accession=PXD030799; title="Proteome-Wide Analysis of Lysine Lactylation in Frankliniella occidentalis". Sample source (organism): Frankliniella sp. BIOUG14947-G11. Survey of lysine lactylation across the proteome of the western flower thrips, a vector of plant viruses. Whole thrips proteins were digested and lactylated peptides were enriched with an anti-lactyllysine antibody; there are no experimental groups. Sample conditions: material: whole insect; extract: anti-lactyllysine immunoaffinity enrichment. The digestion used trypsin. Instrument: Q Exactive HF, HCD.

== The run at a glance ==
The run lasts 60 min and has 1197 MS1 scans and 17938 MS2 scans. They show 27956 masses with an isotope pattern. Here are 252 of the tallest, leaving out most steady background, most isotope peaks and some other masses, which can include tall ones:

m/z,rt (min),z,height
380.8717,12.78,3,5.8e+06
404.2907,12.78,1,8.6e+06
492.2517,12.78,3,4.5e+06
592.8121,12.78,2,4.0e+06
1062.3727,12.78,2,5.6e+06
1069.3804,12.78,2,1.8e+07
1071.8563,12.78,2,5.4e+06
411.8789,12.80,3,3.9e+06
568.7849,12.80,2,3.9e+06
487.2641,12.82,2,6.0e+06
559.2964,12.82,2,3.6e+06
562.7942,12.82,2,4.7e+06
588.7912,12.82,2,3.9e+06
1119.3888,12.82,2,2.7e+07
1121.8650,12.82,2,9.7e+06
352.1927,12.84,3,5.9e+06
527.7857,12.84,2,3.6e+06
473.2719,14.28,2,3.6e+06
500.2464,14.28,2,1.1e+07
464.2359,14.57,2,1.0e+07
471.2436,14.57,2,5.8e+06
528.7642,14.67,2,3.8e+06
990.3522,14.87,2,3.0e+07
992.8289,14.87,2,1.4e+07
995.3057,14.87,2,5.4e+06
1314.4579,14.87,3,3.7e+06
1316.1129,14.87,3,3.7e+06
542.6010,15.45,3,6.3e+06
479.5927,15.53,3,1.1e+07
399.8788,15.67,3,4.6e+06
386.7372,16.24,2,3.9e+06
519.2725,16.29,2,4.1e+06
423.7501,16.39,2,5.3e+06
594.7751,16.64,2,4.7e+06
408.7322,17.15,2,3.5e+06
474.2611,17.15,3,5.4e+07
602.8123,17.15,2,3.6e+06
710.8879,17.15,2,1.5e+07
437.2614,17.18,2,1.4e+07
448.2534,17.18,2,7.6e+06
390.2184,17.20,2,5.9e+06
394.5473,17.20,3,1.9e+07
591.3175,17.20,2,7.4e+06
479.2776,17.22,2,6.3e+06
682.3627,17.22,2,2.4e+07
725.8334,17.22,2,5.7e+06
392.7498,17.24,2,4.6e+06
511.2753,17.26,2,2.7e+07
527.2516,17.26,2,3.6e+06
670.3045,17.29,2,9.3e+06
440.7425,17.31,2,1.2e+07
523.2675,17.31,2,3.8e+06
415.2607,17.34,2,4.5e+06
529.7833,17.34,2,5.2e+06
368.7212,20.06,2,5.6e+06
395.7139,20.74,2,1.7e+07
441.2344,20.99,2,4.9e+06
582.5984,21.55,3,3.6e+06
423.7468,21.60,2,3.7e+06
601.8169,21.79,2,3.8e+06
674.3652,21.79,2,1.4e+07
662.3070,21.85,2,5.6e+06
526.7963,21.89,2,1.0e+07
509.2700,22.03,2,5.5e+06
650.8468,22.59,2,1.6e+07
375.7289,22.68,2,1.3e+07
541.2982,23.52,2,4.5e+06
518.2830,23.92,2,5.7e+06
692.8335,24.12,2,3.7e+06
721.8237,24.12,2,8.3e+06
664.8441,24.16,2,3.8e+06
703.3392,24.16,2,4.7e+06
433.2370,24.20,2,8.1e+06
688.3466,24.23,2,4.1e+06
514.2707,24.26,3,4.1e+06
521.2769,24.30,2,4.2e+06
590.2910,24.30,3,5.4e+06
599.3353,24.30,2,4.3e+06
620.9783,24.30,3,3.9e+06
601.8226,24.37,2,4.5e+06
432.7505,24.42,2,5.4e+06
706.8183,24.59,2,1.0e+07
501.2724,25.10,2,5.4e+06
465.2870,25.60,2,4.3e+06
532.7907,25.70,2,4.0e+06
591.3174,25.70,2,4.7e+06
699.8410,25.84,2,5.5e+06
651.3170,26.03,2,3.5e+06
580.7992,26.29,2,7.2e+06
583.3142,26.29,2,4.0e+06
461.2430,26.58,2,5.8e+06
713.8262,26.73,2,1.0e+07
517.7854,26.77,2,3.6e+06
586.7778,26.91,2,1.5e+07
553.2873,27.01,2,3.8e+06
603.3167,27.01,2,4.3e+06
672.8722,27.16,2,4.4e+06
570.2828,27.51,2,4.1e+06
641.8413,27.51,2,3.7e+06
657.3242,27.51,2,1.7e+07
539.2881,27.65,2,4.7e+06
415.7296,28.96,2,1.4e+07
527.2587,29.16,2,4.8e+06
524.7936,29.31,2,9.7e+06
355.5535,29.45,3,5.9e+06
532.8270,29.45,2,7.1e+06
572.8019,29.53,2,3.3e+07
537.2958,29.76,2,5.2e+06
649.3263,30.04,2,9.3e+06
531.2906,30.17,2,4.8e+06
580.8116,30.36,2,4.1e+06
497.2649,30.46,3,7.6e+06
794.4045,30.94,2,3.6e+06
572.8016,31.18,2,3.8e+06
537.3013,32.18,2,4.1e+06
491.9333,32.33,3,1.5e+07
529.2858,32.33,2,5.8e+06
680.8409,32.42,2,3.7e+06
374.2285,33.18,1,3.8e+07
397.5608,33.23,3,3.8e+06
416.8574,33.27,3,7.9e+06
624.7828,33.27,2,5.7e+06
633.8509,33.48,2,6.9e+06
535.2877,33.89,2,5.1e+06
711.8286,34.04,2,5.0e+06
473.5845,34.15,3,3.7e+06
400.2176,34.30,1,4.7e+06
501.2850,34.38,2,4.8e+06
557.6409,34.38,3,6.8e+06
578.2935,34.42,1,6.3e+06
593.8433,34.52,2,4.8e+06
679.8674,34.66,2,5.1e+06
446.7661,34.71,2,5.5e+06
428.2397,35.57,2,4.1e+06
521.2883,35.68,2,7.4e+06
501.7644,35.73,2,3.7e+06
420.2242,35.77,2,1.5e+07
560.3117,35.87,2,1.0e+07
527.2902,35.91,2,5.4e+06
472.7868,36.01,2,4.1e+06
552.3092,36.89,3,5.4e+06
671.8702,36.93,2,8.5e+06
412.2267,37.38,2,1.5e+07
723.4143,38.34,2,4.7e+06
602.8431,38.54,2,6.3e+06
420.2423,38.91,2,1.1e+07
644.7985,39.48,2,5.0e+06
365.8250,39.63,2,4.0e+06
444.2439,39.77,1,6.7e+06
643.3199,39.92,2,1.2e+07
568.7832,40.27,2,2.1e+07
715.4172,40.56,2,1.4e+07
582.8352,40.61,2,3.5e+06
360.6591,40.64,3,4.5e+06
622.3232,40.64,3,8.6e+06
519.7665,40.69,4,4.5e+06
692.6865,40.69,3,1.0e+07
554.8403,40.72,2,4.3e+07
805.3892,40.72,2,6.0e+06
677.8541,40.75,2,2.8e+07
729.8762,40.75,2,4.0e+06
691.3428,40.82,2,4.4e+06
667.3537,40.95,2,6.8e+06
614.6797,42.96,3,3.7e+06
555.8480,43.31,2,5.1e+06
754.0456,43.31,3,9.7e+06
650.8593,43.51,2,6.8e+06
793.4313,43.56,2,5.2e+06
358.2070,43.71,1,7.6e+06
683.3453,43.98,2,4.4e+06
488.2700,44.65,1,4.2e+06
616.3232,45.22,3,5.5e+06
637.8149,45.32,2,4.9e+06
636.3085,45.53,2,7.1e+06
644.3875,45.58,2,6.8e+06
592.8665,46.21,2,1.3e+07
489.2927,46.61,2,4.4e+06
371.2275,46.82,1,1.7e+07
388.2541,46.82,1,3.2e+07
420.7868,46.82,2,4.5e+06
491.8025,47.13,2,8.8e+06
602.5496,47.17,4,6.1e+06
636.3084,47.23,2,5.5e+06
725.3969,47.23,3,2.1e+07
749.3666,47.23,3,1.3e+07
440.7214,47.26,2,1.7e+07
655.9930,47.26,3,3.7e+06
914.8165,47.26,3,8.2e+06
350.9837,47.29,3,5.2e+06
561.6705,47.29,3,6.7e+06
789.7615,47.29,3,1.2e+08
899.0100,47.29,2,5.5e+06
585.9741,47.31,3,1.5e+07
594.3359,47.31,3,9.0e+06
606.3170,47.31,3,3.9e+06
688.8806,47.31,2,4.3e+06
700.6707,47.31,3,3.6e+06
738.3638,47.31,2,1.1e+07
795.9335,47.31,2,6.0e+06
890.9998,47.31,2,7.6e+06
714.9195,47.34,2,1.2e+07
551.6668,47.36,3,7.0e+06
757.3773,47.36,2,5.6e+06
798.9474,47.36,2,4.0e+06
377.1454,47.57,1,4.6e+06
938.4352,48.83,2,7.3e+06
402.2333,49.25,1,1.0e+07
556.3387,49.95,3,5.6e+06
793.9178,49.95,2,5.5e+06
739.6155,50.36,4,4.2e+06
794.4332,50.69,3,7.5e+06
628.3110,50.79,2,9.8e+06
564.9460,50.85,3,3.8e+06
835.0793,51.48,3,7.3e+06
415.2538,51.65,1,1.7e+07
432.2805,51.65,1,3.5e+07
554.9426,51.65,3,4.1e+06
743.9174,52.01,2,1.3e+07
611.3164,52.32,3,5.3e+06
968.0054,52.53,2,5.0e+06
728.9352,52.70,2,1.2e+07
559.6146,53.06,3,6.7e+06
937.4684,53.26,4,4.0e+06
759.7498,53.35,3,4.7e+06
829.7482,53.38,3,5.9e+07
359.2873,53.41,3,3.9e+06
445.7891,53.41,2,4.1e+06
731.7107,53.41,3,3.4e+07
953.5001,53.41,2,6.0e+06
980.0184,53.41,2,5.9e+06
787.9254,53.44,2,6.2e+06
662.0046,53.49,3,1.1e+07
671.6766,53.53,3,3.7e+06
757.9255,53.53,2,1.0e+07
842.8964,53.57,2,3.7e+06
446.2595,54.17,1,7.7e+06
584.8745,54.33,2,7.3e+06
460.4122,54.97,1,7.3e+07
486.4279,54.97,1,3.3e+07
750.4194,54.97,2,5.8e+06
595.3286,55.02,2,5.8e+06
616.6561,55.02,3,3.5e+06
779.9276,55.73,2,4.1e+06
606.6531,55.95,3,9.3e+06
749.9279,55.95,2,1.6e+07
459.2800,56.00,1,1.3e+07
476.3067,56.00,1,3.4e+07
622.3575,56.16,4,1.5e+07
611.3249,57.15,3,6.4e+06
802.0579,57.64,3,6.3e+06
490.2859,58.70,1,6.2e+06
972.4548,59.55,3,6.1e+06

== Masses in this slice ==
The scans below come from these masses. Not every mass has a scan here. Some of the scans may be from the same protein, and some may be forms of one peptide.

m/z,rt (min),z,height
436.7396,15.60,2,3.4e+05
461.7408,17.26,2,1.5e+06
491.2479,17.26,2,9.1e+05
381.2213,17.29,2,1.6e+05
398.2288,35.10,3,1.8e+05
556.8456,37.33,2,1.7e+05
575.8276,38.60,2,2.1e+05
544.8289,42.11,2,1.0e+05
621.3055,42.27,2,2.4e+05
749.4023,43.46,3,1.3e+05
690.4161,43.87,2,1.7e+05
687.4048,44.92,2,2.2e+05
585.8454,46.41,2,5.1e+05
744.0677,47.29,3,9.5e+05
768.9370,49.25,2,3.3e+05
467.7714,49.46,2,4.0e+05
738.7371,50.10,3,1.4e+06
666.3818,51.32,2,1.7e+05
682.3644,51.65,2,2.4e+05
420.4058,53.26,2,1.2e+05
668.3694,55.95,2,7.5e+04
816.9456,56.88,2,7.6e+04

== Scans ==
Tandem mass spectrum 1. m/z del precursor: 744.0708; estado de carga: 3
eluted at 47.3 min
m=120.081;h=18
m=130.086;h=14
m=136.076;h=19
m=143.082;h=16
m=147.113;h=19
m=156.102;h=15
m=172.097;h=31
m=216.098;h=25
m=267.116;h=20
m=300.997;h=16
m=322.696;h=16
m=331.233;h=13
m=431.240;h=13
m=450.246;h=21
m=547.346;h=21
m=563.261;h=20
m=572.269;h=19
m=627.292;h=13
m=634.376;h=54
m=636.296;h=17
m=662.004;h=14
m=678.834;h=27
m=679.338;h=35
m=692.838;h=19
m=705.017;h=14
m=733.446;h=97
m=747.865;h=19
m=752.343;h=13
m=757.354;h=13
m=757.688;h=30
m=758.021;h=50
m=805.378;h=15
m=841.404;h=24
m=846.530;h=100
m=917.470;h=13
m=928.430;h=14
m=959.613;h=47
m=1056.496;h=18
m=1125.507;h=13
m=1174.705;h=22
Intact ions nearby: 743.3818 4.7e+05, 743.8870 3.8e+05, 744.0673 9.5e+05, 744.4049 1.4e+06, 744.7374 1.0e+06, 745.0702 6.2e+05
Matched peaks: 147.113: y1 +K; 331.233: y3 +AL; 143.082: b2 +AA; 450.246: b5 +AVH; 841.404: b8 +PMY; 928.430: b9 +S; 1056.496: b10 +Q; 572.269: b11^2 +S; 130.086: y1-NH3; 1125.507: b11-H2O; 563.261: b11-H2O^2; 136.076: immonium Y
Peptide matches:
- AAAVHPMYSQSQ[Deamidated]LLVSK[hydroxyisobutyryl]ALK as its M+1 isotope	0.50
- AAAVHPMYSQSQLLVSK[hydroxyisobutyryl]ALK as its M+2 isotope	0.40
Protein: Vitellogenin-1-like (LOC127748935, A0A9C6TUZ5, Frankliniella occidentalis)

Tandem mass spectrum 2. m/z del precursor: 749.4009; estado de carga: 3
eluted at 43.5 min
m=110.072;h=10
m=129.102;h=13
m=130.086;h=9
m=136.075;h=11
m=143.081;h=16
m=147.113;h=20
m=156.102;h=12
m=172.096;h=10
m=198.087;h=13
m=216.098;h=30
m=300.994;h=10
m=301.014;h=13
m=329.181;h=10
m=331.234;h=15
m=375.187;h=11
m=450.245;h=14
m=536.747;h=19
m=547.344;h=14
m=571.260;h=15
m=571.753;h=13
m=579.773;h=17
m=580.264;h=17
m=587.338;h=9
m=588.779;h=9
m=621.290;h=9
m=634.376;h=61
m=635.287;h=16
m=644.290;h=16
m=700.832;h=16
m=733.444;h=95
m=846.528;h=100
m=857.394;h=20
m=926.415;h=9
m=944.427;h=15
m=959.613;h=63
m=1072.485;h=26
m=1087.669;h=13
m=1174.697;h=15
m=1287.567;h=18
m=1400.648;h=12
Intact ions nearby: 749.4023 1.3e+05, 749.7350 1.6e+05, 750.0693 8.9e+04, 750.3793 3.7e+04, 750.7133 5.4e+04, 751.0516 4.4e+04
Matched peaks: 147.113: y1 +K; 331.234: y3 +AL; 143.081: b2 +AA; 450.245: b5 +AVH; 857.394: b8 +PM[Oxidation]Y; 944.427: b9 +S; 1072.485: b10 +Q; 536.747: b10^2; 580.264: b11^2 +S; 1287.567: b12 +Q; 644.290: b12^2; 1400.648: b13 +L; 700.832: b13^2; 129.102: y1-H2O; 130.086: y1-NH3; 926.415: b9-H2O; 571.260: b11-H2O^2; 571.753: b11-NH3^2; 635.287: b12-H2O^2; 329.181: internal SQL; 110.072: immonium H; 136.075: immonium Y
Peptide matches:
- AAAVHPM[Oxidation]YSQSQLLVSK[hydroxyisobutyryl]ALK as its M+2 isotope	0.90
Protein: Vitellogenin-1-like (LOC127748935, A0A9C6TUZ5, Frankliniella occidentalis)

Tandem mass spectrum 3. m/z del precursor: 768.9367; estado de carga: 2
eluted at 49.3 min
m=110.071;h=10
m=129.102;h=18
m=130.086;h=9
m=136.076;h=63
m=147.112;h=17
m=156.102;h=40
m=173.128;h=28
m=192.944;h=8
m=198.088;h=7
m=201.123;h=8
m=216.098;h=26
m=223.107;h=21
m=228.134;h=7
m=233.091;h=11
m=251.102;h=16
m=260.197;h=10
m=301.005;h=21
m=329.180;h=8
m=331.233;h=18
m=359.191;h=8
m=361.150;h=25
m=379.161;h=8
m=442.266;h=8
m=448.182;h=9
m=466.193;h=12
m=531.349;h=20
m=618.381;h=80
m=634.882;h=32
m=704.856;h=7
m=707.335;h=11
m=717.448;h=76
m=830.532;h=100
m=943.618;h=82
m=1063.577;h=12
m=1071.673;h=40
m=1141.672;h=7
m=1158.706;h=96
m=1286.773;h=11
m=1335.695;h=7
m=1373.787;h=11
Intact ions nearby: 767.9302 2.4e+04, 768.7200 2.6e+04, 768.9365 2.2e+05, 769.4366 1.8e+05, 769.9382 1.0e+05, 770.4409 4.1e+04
Matched peaks: 147.112: y1 +K; 260.197: y2 +L; 331.233: y3 +A; 531.349: y4 +K[Lactyl]; 618.381: y5 +S; 717.448: y6 +V; 830.532: y7 +L; 943.618: y8 +L; 1071.673: y9 +Q; 1158.706: y10 +S; 1286.773: y11 +Q; 1373.787: y12 +S; 251.102: b2 +YS; 379.161: b3 +Q; 466.193: b4 +S; 707.335: b6 +QL; 129.102: y1-H2O; 130.086: y1-NH3; 1141.672: y10-NH3; 634.882: y11-H2O^2; 233.091: b2-H2O; 361.150: b3-H2O; 448.182: b4-H2O; 223.107: a2; 198.088: internal SQ-H2O; 216.098: internal SQ; 329.180: internal SQL; 359.191: internal SK[Lactyl]A; 442.266: internal SQLL; 136.076: immonium Y
Peptide matches:
- YSQSQLLVSK[Lactyl]ALK	0.90
Protein: Vitellogenin-1-like (LOC127748935, A0A9C6TUZ5, Frankliniella occidentalis)

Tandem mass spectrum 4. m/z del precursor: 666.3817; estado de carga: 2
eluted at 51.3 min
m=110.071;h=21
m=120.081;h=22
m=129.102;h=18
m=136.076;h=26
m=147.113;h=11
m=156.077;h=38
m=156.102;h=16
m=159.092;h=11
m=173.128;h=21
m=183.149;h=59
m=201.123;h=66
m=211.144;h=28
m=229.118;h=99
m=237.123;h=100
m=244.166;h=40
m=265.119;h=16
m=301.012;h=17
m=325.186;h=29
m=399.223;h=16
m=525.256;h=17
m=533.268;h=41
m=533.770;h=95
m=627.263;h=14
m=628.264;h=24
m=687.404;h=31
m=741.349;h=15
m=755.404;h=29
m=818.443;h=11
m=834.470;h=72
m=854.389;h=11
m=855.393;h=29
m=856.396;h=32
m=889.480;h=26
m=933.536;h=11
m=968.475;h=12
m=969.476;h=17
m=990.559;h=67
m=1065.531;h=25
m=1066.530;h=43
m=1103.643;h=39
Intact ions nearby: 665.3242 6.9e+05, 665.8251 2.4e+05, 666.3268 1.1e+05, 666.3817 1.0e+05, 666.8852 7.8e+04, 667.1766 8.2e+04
Matched peaks: 147.113: y1 +K; 244.166: y2 +P; 687.404: y6; 834.470: y7 +F; 933.536: y8 +V; 990.559: y9 +G; 1103.643: y10 +I; 229.118: b2 +VE; 399.223: b4 +IG; 129.102: y1-H2O; 201.123: a2; 120.081: immonium F
Peptide matches:
- VEIGVFGK[Carboxymethyl]TVPK	0.70
Protein: Peptidyl-prolyl cis-trans isomerase (LOC113209968, A0A6J1SRT3, Frankliniella occidentalis), if the peptide is right

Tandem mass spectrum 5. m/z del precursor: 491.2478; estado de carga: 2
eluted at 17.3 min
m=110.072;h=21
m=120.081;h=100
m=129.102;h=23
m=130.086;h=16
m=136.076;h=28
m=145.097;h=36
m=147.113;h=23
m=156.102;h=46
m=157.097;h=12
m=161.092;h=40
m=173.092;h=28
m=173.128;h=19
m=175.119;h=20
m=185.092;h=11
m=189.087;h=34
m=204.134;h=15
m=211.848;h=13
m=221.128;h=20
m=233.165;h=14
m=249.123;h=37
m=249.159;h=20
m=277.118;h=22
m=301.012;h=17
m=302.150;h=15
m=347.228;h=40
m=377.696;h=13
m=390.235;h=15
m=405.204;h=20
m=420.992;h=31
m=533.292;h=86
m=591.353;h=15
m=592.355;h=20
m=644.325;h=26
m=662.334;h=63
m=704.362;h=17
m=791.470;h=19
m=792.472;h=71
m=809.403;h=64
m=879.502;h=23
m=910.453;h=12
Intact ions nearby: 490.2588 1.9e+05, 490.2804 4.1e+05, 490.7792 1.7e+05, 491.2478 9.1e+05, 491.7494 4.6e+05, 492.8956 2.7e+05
Matched peaks: 147.113: y1 +K; 347.228: y2 +K[Lactyl]; 533.292: y4 +GE; 662.334: y5 +E; 809.403: y6 +F; 405.204: y6^2; 910.453: y7 +T; 173.092: b2 +AT; 129.102: y1-H2O; 130.086: y1-NH3; 644.325: y5-H2O; 302.150: b3-H2O; 145.097: a2; 221.128: internal TF-CO; 249.123: internal TF; 277.118: internal FE; 120.081: immonium F
Peptide matches:
- ATFEGEK[Lactyl]K	0.90
Protein: Calreticulin (LOC113214535, A0A6J1TDB1, Frankliniella occidentalis)

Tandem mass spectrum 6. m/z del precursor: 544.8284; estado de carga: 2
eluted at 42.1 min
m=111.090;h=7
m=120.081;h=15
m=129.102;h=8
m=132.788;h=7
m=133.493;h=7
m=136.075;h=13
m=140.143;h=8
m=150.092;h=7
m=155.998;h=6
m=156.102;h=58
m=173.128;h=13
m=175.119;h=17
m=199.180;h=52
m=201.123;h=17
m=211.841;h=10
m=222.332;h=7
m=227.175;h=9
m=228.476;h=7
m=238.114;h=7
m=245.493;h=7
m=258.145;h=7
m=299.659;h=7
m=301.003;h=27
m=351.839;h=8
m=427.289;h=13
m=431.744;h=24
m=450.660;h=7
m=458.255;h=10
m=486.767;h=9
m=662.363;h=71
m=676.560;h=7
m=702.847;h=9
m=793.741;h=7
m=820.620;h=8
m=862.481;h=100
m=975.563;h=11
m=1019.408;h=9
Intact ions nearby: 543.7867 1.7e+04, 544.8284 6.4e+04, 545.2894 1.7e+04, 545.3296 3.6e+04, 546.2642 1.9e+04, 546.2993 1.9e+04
Matched peaks: 175.119: y1 +R; 662.363: y6; 862.481: y7 +K[Lactyl]; 431.744: y7^2; 975.563: y8 +I; 227.175: b2 +II; 427.289: b3 +K[Lactyl]; 199.180: a2; 258.145: internal K[Lactyl]G
Peptide matches:
- IIK[Lactyl]GMSVIR	0.75
Protein: Peptidyl-prolyl cis-trans isomerase (LOC113209968, A0A6J1SRT3, Frankliniella occidentalis), if the peptide is right

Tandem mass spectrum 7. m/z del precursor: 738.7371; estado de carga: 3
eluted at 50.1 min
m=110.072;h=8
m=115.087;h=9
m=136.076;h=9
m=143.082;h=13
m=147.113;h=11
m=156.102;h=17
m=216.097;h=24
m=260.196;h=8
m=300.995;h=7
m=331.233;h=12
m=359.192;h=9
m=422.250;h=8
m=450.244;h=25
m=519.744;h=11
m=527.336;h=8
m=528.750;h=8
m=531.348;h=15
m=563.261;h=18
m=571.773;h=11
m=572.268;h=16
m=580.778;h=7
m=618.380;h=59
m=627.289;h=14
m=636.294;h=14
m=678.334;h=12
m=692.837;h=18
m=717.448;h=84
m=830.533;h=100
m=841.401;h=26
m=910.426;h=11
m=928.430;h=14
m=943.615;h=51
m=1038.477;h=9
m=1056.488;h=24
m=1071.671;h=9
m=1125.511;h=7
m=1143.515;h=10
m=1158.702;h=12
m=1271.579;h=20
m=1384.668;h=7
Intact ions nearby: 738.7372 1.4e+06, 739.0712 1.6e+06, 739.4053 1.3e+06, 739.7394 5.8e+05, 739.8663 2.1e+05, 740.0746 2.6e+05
Compared with scan 3, the neutral mass is about 677.33 Da heavier. Shared peaks include that scan's y3, y4, y5, y6, y7, y8, y9 and y10. Moved by the same mass: that scan's b2 to 928.430 (b9 here), b3 to 1056.488 (b10 here), b4 to 1143.515 (b11 here), b6 to 1384.668 (b13 here).
Matched peaks: 147.113: y1 +K; 260.196: y2 +L; 331.233: y3 +A; 531.348: y4 +K[Lactyl]; 618.380: y5 +S; 717.448: y6 +V; 830.533: y7 +L; 943.615: y8 +L; 1071.671: y9 +Q; 1158.702: y10 +S; 143.082: b2 +AA; 450.244: b5 +AVH; 678.334: b7 +PM; 841.401: b8 +Y; 928.430: b9 +S; 1056.488: b10 +Q; 528.750: b10^2; 1143.515: b11 +S; 572.268: b11^2; 1271.579: b12 +Q; 636.294: b12^2; 1384.668: b13 +L; 692.837: b13^2; 527.336: y9-H2O^2; 910.426: b9-H2O; 1038.477: b10-H2O; 519.744: b10-H2O^2; 1125.511: b11-H2O; 563.261: b11-H2O^2; 627.289: b12-H2O^2; 115.087: a2; 422.250: a5; 216.097: internal SQ; 359.192: internal SK[Lactyl]A; 110.072: immonium H; 136.076: immonium Y
Peptide matches:
- AAAVHPMYSQSQLLVSK[Lactyl]ALK	0.90
Protein: Vitellogenin-1-like (LOC127748935, A0A9C6TUZ5, Frankliniella occidentalis)

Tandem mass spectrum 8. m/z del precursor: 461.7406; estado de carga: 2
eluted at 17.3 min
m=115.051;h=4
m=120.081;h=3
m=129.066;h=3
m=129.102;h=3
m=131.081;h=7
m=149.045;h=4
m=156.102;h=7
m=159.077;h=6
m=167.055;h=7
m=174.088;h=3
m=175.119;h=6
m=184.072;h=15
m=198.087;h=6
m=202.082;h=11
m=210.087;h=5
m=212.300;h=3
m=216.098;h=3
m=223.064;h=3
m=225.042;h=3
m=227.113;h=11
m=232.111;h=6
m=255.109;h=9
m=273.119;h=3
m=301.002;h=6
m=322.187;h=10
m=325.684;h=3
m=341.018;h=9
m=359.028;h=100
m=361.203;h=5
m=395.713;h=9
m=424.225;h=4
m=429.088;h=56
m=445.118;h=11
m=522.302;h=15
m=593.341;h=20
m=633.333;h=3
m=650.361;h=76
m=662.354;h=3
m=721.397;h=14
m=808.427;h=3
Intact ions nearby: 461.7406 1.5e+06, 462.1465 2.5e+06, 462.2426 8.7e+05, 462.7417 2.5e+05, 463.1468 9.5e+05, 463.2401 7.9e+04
Matched peaks: 175.119: y1 +R; 322.187: y2 +F; 522.302: y3 +K[Lactyl]; 593.341: y4 +A; 650.361: y5 +G; 325.684: y5^2; 721.397: y6 +A; 361.203: y6^2; 808.427: y7 +S; 115.051: b2 +GG; 202.082: b3 +S; 273.119: b4 +A; 633.333: y5-NH3; 395.713: y7-H2O^2; 424.225: y8-H2O^2; 184.072: b3-H2O; 255.109: b4-H2O; 174.088: a3; 129.066: internal AG; 131.081: internal SA-CO; 159.077: internal SA; 198.087: internal GSA-H2O; 216.098: internal GSA; 120.081: immonium F
Peptide matches:
- GGSAGAK[Lactyl]FR	0.90
Protein: Large ribosomal subunit protein uL14 (LOC113208753, A0A6J1ST61, Frankliniella occidentalis)

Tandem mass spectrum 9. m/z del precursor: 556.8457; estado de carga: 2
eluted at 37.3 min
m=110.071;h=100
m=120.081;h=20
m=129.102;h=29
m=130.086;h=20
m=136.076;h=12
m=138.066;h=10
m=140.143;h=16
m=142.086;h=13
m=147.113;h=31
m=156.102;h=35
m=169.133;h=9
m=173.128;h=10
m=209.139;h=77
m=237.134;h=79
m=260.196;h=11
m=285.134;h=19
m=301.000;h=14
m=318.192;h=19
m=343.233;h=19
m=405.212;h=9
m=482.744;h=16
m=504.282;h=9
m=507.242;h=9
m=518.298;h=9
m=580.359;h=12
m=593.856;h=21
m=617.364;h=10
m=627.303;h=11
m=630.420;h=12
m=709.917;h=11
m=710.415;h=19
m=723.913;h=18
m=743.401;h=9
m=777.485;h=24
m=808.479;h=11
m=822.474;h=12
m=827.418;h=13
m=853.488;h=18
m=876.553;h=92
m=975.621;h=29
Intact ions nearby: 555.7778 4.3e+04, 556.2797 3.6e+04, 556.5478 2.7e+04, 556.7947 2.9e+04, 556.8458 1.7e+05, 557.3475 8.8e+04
Matched peaks: 147.113: y1 +K; 260.196: y2 +I; 630.420: y5 +GK[Lactyl]I; 777.485: y6 +F; 876.553: y7 +V; 975.621: y8 +V; 237.134: b2 +HV; 853.488: b7; 129.102: y1-H2O; 130.086: y1-NH3; 318.192: b3-H2O; 209.139: a2; 405.212: internal FGK[Lactyl]; 504.282: internal VFGK[Lactyl]; 518.298: internal FGK[Lactyl]I; 110.071: immonium H; 120.081: immonium F
Peptide matches:
- HVVFGK[Lactyl]IIK	0.85
Protein: Peptidyl-prolyl cis-trans isomerase (LOC113209968, A0A6J1SRT3, Frankliniella occidentalis)

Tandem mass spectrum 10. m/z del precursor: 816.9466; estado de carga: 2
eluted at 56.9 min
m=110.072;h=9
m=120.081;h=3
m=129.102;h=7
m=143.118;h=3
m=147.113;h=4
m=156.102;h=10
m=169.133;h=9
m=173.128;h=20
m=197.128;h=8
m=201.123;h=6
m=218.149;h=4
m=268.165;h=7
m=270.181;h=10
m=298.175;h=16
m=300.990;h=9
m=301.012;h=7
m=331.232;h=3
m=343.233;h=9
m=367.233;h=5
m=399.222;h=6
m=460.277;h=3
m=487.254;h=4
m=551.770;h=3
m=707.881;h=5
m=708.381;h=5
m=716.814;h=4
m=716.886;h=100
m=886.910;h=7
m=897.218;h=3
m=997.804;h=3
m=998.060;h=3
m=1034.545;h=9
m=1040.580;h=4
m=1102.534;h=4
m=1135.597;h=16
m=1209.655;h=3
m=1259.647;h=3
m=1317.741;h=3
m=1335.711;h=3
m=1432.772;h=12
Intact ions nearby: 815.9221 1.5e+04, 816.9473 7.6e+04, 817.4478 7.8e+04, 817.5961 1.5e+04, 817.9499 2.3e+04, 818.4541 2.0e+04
Matched peaks: 147.113: y1 +K; 218.149: y2 +A; 331.232: y3 +L; 460.277: y4 +E; 1034.545: y9; 1135.597: y10 +T; 1335.711: y11 +K[Lactyl]; 1432.772: y12 +P; 716.886: y12^2; 201.123: b2 +TV; 298.175: b3 +P; 708.381: b12^2; 129.102: y1-H2O; 707.881: y12-H2O^2; 173.128: a2; 270.181: a3; 169.133: internal VP-CO; 197.128: internal VP; 399.222: internal PK[Lactyl]T; 120.081: immonium F
Peptide matches:
- TVPK[Lactyl]TAENFIELAK	0.90
Protein: Peptidyl-prolyl cis-trans isomerase (LOC113209968, A0A6J1SRT3, Frankliniella occidentalis)

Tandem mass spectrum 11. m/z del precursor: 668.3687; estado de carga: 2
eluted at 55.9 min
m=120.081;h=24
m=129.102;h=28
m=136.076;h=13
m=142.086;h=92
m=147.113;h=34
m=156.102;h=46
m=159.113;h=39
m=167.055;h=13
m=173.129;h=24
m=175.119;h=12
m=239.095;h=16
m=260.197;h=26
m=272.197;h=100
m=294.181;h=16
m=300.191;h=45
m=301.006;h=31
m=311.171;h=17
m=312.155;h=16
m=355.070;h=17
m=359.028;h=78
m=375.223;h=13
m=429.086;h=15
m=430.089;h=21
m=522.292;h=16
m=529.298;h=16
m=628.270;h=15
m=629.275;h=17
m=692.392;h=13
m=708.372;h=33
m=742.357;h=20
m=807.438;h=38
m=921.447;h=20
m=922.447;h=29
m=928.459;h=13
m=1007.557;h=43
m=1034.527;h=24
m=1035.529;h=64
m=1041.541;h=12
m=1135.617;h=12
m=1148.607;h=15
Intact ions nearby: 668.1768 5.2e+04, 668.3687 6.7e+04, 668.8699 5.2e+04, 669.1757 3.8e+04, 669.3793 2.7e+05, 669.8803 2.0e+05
Matched peaks: 147.113: y1 +K; 260.197: y2 +I; 375.223: y3 +D; 522.292: y4 +F; 708.372: y5 +W; 807.438: y6 +V; 1007.557: y7 +K[Lactyl]; 1135.617: y8 +Q; 529.298: b4; 129.102: y1-H2O; 311.171: b3-H2O; 312.155: b3-NH3; 173.129: a2; 120.081: immonium F
Peptide matches:
- VTQK[Lactyl]VWFDIK	0.90
Protein: Peptidyl-prolyl cis-trans isomerase (LOC113209968, A0A6J1SRT3, Frankliniella occidentalis)

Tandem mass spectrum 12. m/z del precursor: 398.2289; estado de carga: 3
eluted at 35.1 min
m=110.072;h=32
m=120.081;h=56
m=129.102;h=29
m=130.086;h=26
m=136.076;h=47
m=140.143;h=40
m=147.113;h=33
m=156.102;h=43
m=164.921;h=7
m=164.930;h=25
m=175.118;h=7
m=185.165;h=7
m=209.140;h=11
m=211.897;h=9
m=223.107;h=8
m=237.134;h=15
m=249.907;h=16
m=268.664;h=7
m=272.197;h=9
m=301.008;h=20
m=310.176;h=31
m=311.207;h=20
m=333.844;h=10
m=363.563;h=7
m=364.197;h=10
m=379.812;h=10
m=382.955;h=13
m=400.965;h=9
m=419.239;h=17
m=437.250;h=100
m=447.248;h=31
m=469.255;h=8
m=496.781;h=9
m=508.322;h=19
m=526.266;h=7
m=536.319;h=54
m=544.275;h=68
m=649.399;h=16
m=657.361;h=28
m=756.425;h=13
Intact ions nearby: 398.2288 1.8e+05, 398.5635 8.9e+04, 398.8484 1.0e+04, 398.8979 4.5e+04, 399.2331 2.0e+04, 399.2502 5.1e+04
Matched peaks: 147.113: y1 +K; 310.176: y2 +Y; 544.275: y4 +FS; 657.361: y5 +I; 756.425: y6 +V; 447.248: y7^2 +H; 496.781: y8^2 +V; 437.250: b3 +K[Lactyl]VH; 536.319: b4 +V; 268.664: b4^2; 649.399: b5 +I; 129.102: y1-H2O; 130.086: y1-NH3; 526.266: y4-H2O; 419.239: b3-H2O; 272.197: a2; 508.322: a4; 209.140: internal VH-CO; 237.134: internal VH; 110.072: immonium H; 120.081: immonium F; 136.076: immonium Y
Peptide matches:
- K[Lactyl]VHVIFSYK	0.90
Protein: Calreticulin (LOC113214535, A0A6J1TDB1, Frankliniella occidentalis)

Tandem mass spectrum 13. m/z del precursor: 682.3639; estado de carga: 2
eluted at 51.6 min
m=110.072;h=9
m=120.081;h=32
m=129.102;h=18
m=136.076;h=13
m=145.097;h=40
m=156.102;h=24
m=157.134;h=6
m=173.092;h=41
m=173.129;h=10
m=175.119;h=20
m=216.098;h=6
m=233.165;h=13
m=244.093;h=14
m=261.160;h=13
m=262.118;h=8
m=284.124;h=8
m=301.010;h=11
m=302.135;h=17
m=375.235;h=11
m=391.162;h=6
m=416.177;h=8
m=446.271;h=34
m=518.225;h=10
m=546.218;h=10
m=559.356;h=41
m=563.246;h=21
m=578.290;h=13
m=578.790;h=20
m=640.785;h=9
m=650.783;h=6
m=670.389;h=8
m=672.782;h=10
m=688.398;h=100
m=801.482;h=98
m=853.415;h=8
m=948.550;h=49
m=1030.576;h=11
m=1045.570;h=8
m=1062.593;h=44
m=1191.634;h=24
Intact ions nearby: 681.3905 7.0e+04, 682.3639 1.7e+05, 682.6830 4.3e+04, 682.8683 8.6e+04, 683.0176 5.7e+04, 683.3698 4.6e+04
Matched peaks: 175.119: y1 +R; 375.235: y2 +K[Lactyl]; 446.271: y3 +A; 559.356: y4 +L; 688.398: y5 +E; 801.482: y6 +I; 948.550: y7 +F; 1062.593: y8 +N; 1191.634: y9 +E; 173.092: b2 +TA; 302.135: b3 +E; 416.177: b4 +N; 563.246: b5 +F; 670.389: y5-H2O; 1045.570: y8-NH3; 284.124: b3-H2O; 546.218: b5-NH3; 145.097: a2; 216.098: internal EN-CO; 233.165: internal FI-CO; 244.093: internal EN; 261.160: internal FI; 262.118: internal NF; 391.162: internal ENF; 120.081: immonium F
Peptide matches:
- TAENFIELAK[Lactyl]R	0.90
Protein: Peptidyl-prolyl cis-trans isomerase (LOC113209968, A0A6J1SRT3, Frankliniella occidentalis)

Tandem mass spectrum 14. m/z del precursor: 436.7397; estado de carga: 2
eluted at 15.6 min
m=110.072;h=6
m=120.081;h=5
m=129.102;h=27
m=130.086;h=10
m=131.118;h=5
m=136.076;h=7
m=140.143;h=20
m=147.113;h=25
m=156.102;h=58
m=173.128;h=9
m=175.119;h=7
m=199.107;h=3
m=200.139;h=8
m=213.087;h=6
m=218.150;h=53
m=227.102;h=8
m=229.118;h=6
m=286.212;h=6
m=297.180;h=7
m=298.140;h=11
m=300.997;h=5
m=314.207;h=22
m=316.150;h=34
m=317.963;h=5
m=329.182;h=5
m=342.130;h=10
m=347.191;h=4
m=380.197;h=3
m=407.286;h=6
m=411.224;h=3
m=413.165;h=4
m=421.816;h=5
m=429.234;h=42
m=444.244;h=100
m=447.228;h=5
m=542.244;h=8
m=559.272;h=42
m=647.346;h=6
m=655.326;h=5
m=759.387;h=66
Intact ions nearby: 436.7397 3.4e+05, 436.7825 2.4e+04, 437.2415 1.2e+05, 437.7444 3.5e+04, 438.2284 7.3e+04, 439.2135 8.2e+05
Matched peaks: 147.113: y1 +K; 218.150: y2 +A; 347.191: y3 +E; 444.244: y4 +P; 559.272: y5 +D; 759.387: y6 +K[Lactyl]; 380.197: y6^2; 314.207: b2 +IK[Lactyl]; 429.234: b3 +D; 655.326: b5 +PE; 129.102: y1-H2O; 130.086: y1-NH3; 200.139: y2-H2O; 329.182: y3-H2O; 542.244: y5-NH3; 297.180: b2-NH3; 411.224: b3-H2O; 286.212: a2; 199.107: internal PE-CO; 213.087: internal DP; 227.102: internal PE; 298.140: internal PEA; 316.150: internal K[Lactyl]D; 342.130: internal DPE; 413.165: internal DPEA
Peptide matches:
- IK[Lactyl]DPEAK	0.90
Protein: Calreticulin (LOC113214535, A0A6J1TDB1, Frankliniella occidentalis)

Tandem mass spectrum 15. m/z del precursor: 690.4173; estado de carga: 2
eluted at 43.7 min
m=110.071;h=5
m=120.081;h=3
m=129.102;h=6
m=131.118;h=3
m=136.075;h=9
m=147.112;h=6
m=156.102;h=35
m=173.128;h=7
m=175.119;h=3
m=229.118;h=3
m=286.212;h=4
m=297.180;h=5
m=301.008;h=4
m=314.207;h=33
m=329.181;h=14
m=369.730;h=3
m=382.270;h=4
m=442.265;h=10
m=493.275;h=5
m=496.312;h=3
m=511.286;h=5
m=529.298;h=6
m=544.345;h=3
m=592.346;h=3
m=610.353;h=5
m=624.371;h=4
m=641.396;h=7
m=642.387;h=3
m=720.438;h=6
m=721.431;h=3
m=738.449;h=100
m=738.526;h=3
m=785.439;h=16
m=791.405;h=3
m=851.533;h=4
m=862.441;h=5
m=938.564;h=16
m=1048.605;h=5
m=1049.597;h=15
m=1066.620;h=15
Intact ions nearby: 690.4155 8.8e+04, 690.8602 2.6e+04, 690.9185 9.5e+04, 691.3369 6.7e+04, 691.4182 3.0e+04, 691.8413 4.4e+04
Matched peaks: 147.112: y1 +K; 544.345: y5; 641.396: y6 +P; 738.449: y7 +P; 369.730: y7^2; 851.533: y8 +L; 938.564: y9 +S; 1066.620: y10 +Q; 314.207: b2 +LK[Lactyl]; 442.265: b3 +Q; 529.298: b4 +S; 642.387: b5 +L; 129.102: y1-H2O; 1048.605: y10-H2O; 1049.597: y10-NH3; 297.180: b2-NH3; 511.286: b4-H2O; 624.371: b5-H2O; 286.212: a2; 329.181: internal K[Lactyl]Q; 493.275: internal PPGLQ; 592.346: internal PPGLQV
Peptide matches:
- LK[Lactyl]QSLPPGLQVK	0.90
Protein: Large ribosomal subunit protein eL38 (LOC113206261, A0A6J1SHH0, Frankliniella occidentalis)

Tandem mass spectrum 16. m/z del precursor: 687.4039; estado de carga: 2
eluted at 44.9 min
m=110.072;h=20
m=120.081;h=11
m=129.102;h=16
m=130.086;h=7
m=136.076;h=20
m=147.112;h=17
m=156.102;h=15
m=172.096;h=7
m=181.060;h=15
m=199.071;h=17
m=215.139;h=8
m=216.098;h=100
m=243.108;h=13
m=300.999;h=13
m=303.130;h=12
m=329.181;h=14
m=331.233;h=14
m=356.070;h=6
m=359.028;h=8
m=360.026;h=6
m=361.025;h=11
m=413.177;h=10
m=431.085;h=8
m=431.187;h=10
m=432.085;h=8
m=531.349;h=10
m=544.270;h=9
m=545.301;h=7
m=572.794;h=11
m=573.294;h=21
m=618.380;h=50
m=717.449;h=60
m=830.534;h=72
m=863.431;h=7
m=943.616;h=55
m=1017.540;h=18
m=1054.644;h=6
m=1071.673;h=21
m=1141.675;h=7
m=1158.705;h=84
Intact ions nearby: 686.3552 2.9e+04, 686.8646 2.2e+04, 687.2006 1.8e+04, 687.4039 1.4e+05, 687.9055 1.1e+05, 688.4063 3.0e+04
Relative to scan 3, this peptide measures about 163.07 Da lighter. Recurring here: that scan's y3, y4, y5, y6, y7, y8, y9 and y10. Shifted by that mass: scan 3's b3 to 216.098 (b2 here), b4 to 303.130 (b3 here), b6 to 544.270 (b5 here).
Matched peaks: 147.112: y1 +K; 331.233: y3 +AL; 531.349: y4 +K[Lactyl]; 618.380: y5 +S; 717.449: y6 +V; 830.534: y7 +L; 943.616: y8 +L; 1071.673: y9 +Q; 1158.705: y10 +S; 216.098: b2 +SQ; 303.130: b3 +S; 431.187: b4 +Q; 544.270: b5 +L; 129.102: y1-H2O; 130.086: y1-NH3; 1054.644: y9-NH3; 1141.675: y10-NH3; 199.071: b2-NH3; 413.177: b4-H2O; 329.181: internal SQL
Peptide matches:
- SQSQLLVSK[Lactyl]ALK	0.90
Protein: Vitellogenin-1-like (LOC127748935, A0A9C6TUZ5, Frankliniella occidentalis)

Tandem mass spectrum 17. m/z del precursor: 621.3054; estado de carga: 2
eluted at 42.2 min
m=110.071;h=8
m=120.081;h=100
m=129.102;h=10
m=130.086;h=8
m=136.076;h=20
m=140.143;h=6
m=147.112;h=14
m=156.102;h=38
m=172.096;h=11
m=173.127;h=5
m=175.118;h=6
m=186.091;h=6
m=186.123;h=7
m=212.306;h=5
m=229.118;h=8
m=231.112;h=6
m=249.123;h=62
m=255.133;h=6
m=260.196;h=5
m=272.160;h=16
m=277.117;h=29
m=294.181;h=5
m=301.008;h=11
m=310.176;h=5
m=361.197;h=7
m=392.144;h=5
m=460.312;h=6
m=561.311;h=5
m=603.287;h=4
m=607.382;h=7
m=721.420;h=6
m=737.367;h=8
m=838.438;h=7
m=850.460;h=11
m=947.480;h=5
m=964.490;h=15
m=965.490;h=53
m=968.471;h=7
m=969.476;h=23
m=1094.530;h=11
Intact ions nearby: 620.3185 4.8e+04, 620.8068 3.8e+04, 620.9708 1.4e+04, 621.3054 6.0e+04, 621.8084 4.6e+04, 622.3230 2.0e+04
Matched peaks: 147.112: y1 +K; 260.196: y2 +L; 460.312: y3 +K[Lactyl]; 607.382: y4 +F; 721.420: y5 +N; 850.460: y6 +E; 965.490: y7 +D; 1094.530: y8 +E; 277.117: b2 +FE; 392.144: b3 +D; 129.102: y1-H2O; 130.086: y1-NH3; 947.480: y7-H2O; 249.123: a2; 120.081: immonium F
Peptide matches:
- FEDENFK[Lactyl]LK	0.90
Protein: Peptidyl-prolyl cis-trans isomerase (LOC113209968, A0A6J1SRT3, Frankliniella occidentalis)

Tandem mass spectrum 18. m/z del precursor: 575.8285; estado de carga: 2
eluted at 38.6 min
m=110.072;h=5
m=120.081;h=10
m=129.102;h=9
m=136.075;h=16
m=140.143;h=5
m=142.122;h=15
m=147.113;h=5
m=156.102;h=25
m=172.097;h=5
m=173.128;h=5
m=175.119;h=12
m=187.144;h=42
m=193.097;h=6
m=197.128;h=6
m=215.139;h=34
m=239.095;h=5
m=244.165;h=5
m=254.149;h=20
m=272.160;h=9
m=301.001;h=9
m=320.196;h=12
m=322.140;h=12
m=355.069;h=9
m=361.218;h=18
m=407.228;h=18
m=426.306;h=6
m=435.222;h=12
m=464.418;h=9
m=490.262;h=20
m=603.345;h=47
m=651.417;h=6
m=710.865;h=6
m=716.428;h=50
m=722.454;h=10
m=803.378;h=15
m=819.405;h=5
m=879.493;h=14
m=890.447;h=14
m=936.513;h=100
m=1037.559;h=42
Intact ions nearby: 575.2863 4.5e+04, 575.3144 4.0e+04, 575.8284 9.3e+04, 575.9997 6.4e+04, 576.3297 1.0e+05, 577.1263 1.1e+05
Matched peaks: 175.119: y1 +R; 603.345: y4 +EK[Lactyl]V; 716.428: y5 +L; 879.493: y6 +Y; 1037.559: y8 +AS; 272.160: b3 +LAS; 435.222: b4 +Y; 254.149: b3-H2O; 244.165: a3; 407.228: a4; 322.140: internal ASY; 136.075: immonium Y
Peptide matches:
- LASYLEK[Lactyl]VR	0.90

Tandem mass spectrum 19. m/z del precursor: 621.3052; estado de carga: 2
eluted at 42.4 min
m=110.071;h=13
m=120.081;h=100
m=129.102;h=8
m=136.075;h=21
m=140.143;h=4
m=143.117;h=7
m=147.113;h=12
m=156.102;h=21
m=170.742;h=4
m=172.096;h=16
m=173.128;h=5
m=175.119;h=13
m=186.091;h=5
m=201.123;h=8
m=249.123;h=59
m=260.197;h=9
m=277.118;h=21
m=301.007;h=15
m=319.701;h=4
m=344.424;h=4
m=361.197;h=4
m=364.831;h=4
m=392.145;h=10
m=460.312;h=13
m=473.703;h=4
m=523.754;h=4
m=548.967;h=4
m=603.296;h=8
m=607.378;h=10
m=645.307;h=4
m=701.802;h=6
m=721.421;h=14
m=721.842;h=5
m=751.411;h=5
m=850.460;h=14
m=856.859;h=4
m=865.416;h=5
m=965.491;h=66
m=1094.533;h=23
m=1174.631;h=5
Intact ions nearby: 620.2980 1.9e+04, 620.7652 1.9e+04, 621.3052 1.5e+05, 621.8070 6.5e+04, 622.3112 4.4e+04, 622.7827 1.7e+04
The same precursor as scan 17 and at about the same time. Shared peaks include that scan's y1, y2, y3, y4, y5, y6, y7 and y8.
Matched peaks: 147.113: y1 +K; 260.197: y2 +L; 460.312: y3 +K[Lactyl]; 607.378: y4 +F; 721.421: y5 +N; 850.460: y6 +E; 965.491: y7 +D; 1094.533: y8 +E; 277.118: b2 +FE; 392.145: b3 +D; 129.102: y1-H2O; 249.123: a2; 120.081: immonium F
Peptide matches:
- FEDENFK[Lactyl]LK	0.90
Protein: Peptidyl-prolyl cis-trans isomerase (LOC113209968, A0A6J1SRT3, Frankliniella occidentalis)

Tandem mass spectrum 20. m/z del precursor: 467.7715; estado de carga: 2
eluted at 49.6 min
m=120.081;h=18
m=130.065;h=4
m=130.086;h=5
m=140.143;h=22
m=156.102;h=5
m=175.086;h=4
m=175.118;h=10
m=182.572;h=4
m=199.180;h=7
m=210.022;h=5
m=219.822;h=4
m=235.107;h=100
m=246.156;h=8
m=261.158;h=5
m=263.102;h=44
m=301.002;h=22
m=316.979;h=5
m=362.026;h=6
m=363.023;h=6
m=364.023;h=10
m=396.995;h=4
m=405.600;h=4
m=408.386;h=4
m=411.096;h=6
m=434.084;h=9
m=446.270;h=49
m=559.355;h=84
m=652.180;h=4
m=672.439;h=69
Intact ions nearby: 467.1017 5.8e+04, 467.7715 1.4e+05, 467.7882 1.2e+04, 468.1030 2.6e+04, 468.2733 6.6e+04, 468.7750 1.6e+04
Matched peaks: 175.118: y1 +R; 246.156: y2 +A; 446.270: y3 +K[Lactyl]; 559.355: y4 +L; 672.439: y5 +L; 263.102: b2 +DF; 235.107: a2; 261.158: internal FL; 120.081: immonium F
Peptide matches:
- DFLLK[Lactyl]AR	0.90
Protein: Large ribosomal subunit protein eL38 (LOC113206261, A0A6J1SHH0, Frankliniella occidentalis)

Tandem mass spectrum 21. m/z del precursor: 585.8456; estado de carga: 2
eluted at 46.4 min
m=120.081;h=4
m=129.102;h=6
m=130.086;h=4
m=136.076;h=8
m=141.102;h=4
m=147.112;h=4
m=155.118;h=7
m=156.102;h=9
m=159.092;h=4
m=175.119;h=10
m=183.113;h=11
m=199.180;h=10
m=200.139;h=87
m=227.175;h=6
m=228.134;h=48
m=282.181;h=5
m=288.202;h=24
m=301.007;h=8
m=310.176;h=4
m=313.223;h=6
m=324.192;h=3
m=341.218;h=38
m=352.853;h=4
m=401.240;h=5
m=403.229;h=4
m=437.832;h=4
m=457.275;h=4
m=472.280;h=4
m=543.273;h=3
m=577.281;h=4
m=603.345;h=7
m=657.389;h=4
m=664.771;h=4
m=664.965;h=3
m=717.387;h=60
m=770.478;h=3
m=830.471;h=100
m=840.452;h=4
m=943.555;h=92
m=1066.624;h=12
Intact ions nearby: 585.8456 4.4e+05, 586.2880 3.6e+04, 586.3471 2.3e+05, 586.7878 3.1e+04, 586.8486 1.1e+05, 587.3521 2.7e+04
Matched peaks: 175.119: y1 +R; 288.202: y2 +I; 403.229: y3 +D; 603.345: y4 +K[Lactyl]; 717.387: y5 +N; 830.471: y6 +I; 943.555: y7 +L; 472.280: y7^2; 228.134: b2 +NL; 341.218: b3 +L; 324.192: b3-NH3; 200.139: a2; 313.223: a3; 199.180: internal LL-CO; 227.175: internal LL; 543.273: internal INK[Lactyl]D
Peptide matches:
- NLLINK[Lactyl]DIR	0.90
Protein: Calreticulin (LOC113214535, A0A6J1TDB1, Frankliniella occidentalis)

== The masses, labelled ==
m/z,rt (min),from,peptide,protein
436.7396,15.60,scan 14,IK[Lactyl]DPEAK,Calreticulin (A0A6J1TDB1)
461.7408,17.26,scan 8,GGSAGAK[Lactyl]FR,Large ribosomal subunit protein uL14 (A0A6J1ST61)
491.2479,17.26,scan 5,ATFEGEK[Lactyl]K,Calreticulin (A0A6J1TDB1)
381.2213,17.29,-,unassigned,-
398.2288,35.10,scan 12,K[Lactyl]VHVIFSYK,Calreticulin (A0A6J1TDB1)
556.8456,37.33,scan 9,HVVFGK[Lactyl]IIK,Peptidyl-prolyl cis-trans isomerase (A0A6J1SRT3)
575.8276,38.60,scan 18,LASYLEK[Lactyl]VR,-
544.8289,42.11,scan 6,IIK[Lactyl]GMSVIR (uncertain),"Peptidyl-prolyl cis-trans isomerase (A0A6J1SRT3), if the peptide is right"
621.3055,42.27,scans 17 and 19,FEDENFK[Lactyl]LK,Peptidyl-prolyl cis-trans isomerase (A0A6J1SRT3)
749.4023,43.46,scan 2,AAAVHPM[Oxidation]YSQSQLLVSK[hydroxyisobutyryl]ALK as its M+2 isotope,Vitellogenin-1-like (A0A9C6TUZ5)
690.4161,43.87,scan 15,LK[Lactyl]QSLPPGLQVK,Large ribosomal subunit protein eL38 (A0A6J1SHH0)
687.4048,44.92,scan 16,SQSQLLVSK[Lactyl]ALK,Vitellogenin-1-like (A0A9C6TUZ5)
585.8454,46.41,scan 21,NLLINK[Lactyl]DIR,Calreticulin (A0A6J1TDB1)
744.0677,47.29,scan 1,AAAVHPMYSQSQ[Deamidated]LLVSK[hydroxyisobutyryl]ALK as its M+1 isotope (uncertain),Vitellogenin-1-like (A0A9C6TUZ5)
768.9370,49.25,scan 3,YSQSQLLVSK[Lactyl]ALK,Vitellogenin-1-like (A0A9C6TUZ5)
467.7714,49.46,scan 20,DFLLK[Lactyl]AR,Large ribosomal subunit protein eL38 (A0A6J1SHH0)
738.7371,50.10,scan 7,AAAVHPMYSQSQLLVSK[Lactyl]ALK,Vitellogenin-1-like (A0A9C6TUZ5)
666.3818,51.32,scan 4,VEIGVFGK[Carboxymethyl]TVPK (uncertain),"Peptidyl-prolyl cis-trans isomerase (A0A6J1SRT3), if the peptide is right"
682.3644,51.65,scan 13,TAENFIELAK[Lactyl]R,Peptidyl-prolyl cis-trans isomerase (A0A6J1SRT3)
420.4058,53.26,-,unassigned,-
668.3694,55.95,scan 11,VTQK[Lactyl]VWFDIK,Peptidyl-prolyl cis-trans isomerase (A0A6J1SRT3)
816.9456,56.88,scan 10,TVPK[Lactyl]TAENFIELAK,Peptidyl-prolyl cis-trans isomerase (A0A6J1SRT3)

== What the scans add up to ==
- Scans 1, 2, 3, 7 and 16: 3 peptides of Vitellogenin-1-like (LOC127748935, A0A9C6TUZ5, Frankliniella occidentalis). These scans cover residues 199-218 of its 561 residues.
- Scans 5, 12, 14 and 21: 4 peptides of Calreticulin (LOC113214535, A0A6J1TDB1, Frankliniella occidentalis). These scans cover residues 142-150, 153-161, 207-213 and 348-355 of its 407 residues.
- Scans 9, 10, 11, 13, 17 and 19: 5 peptides of Peptidyl-prolyl cis-trans isomerase (LOC113209968, A0A6J1SRT3, Frankliniella occidentalis). These scans cover residues 36-45, 62-76, 117-125 and 160-168 of its 214 residues. Scans 4 and 6 may belong here too.
- Scans 15 and 20: 2 peptides of Large ribosomal subunit protein eL38 (LOC113206261, A0A6J1SHH0, Frankliniella occidentalis). These scans cover residues 10-16 and 56-67 of its 70 residues.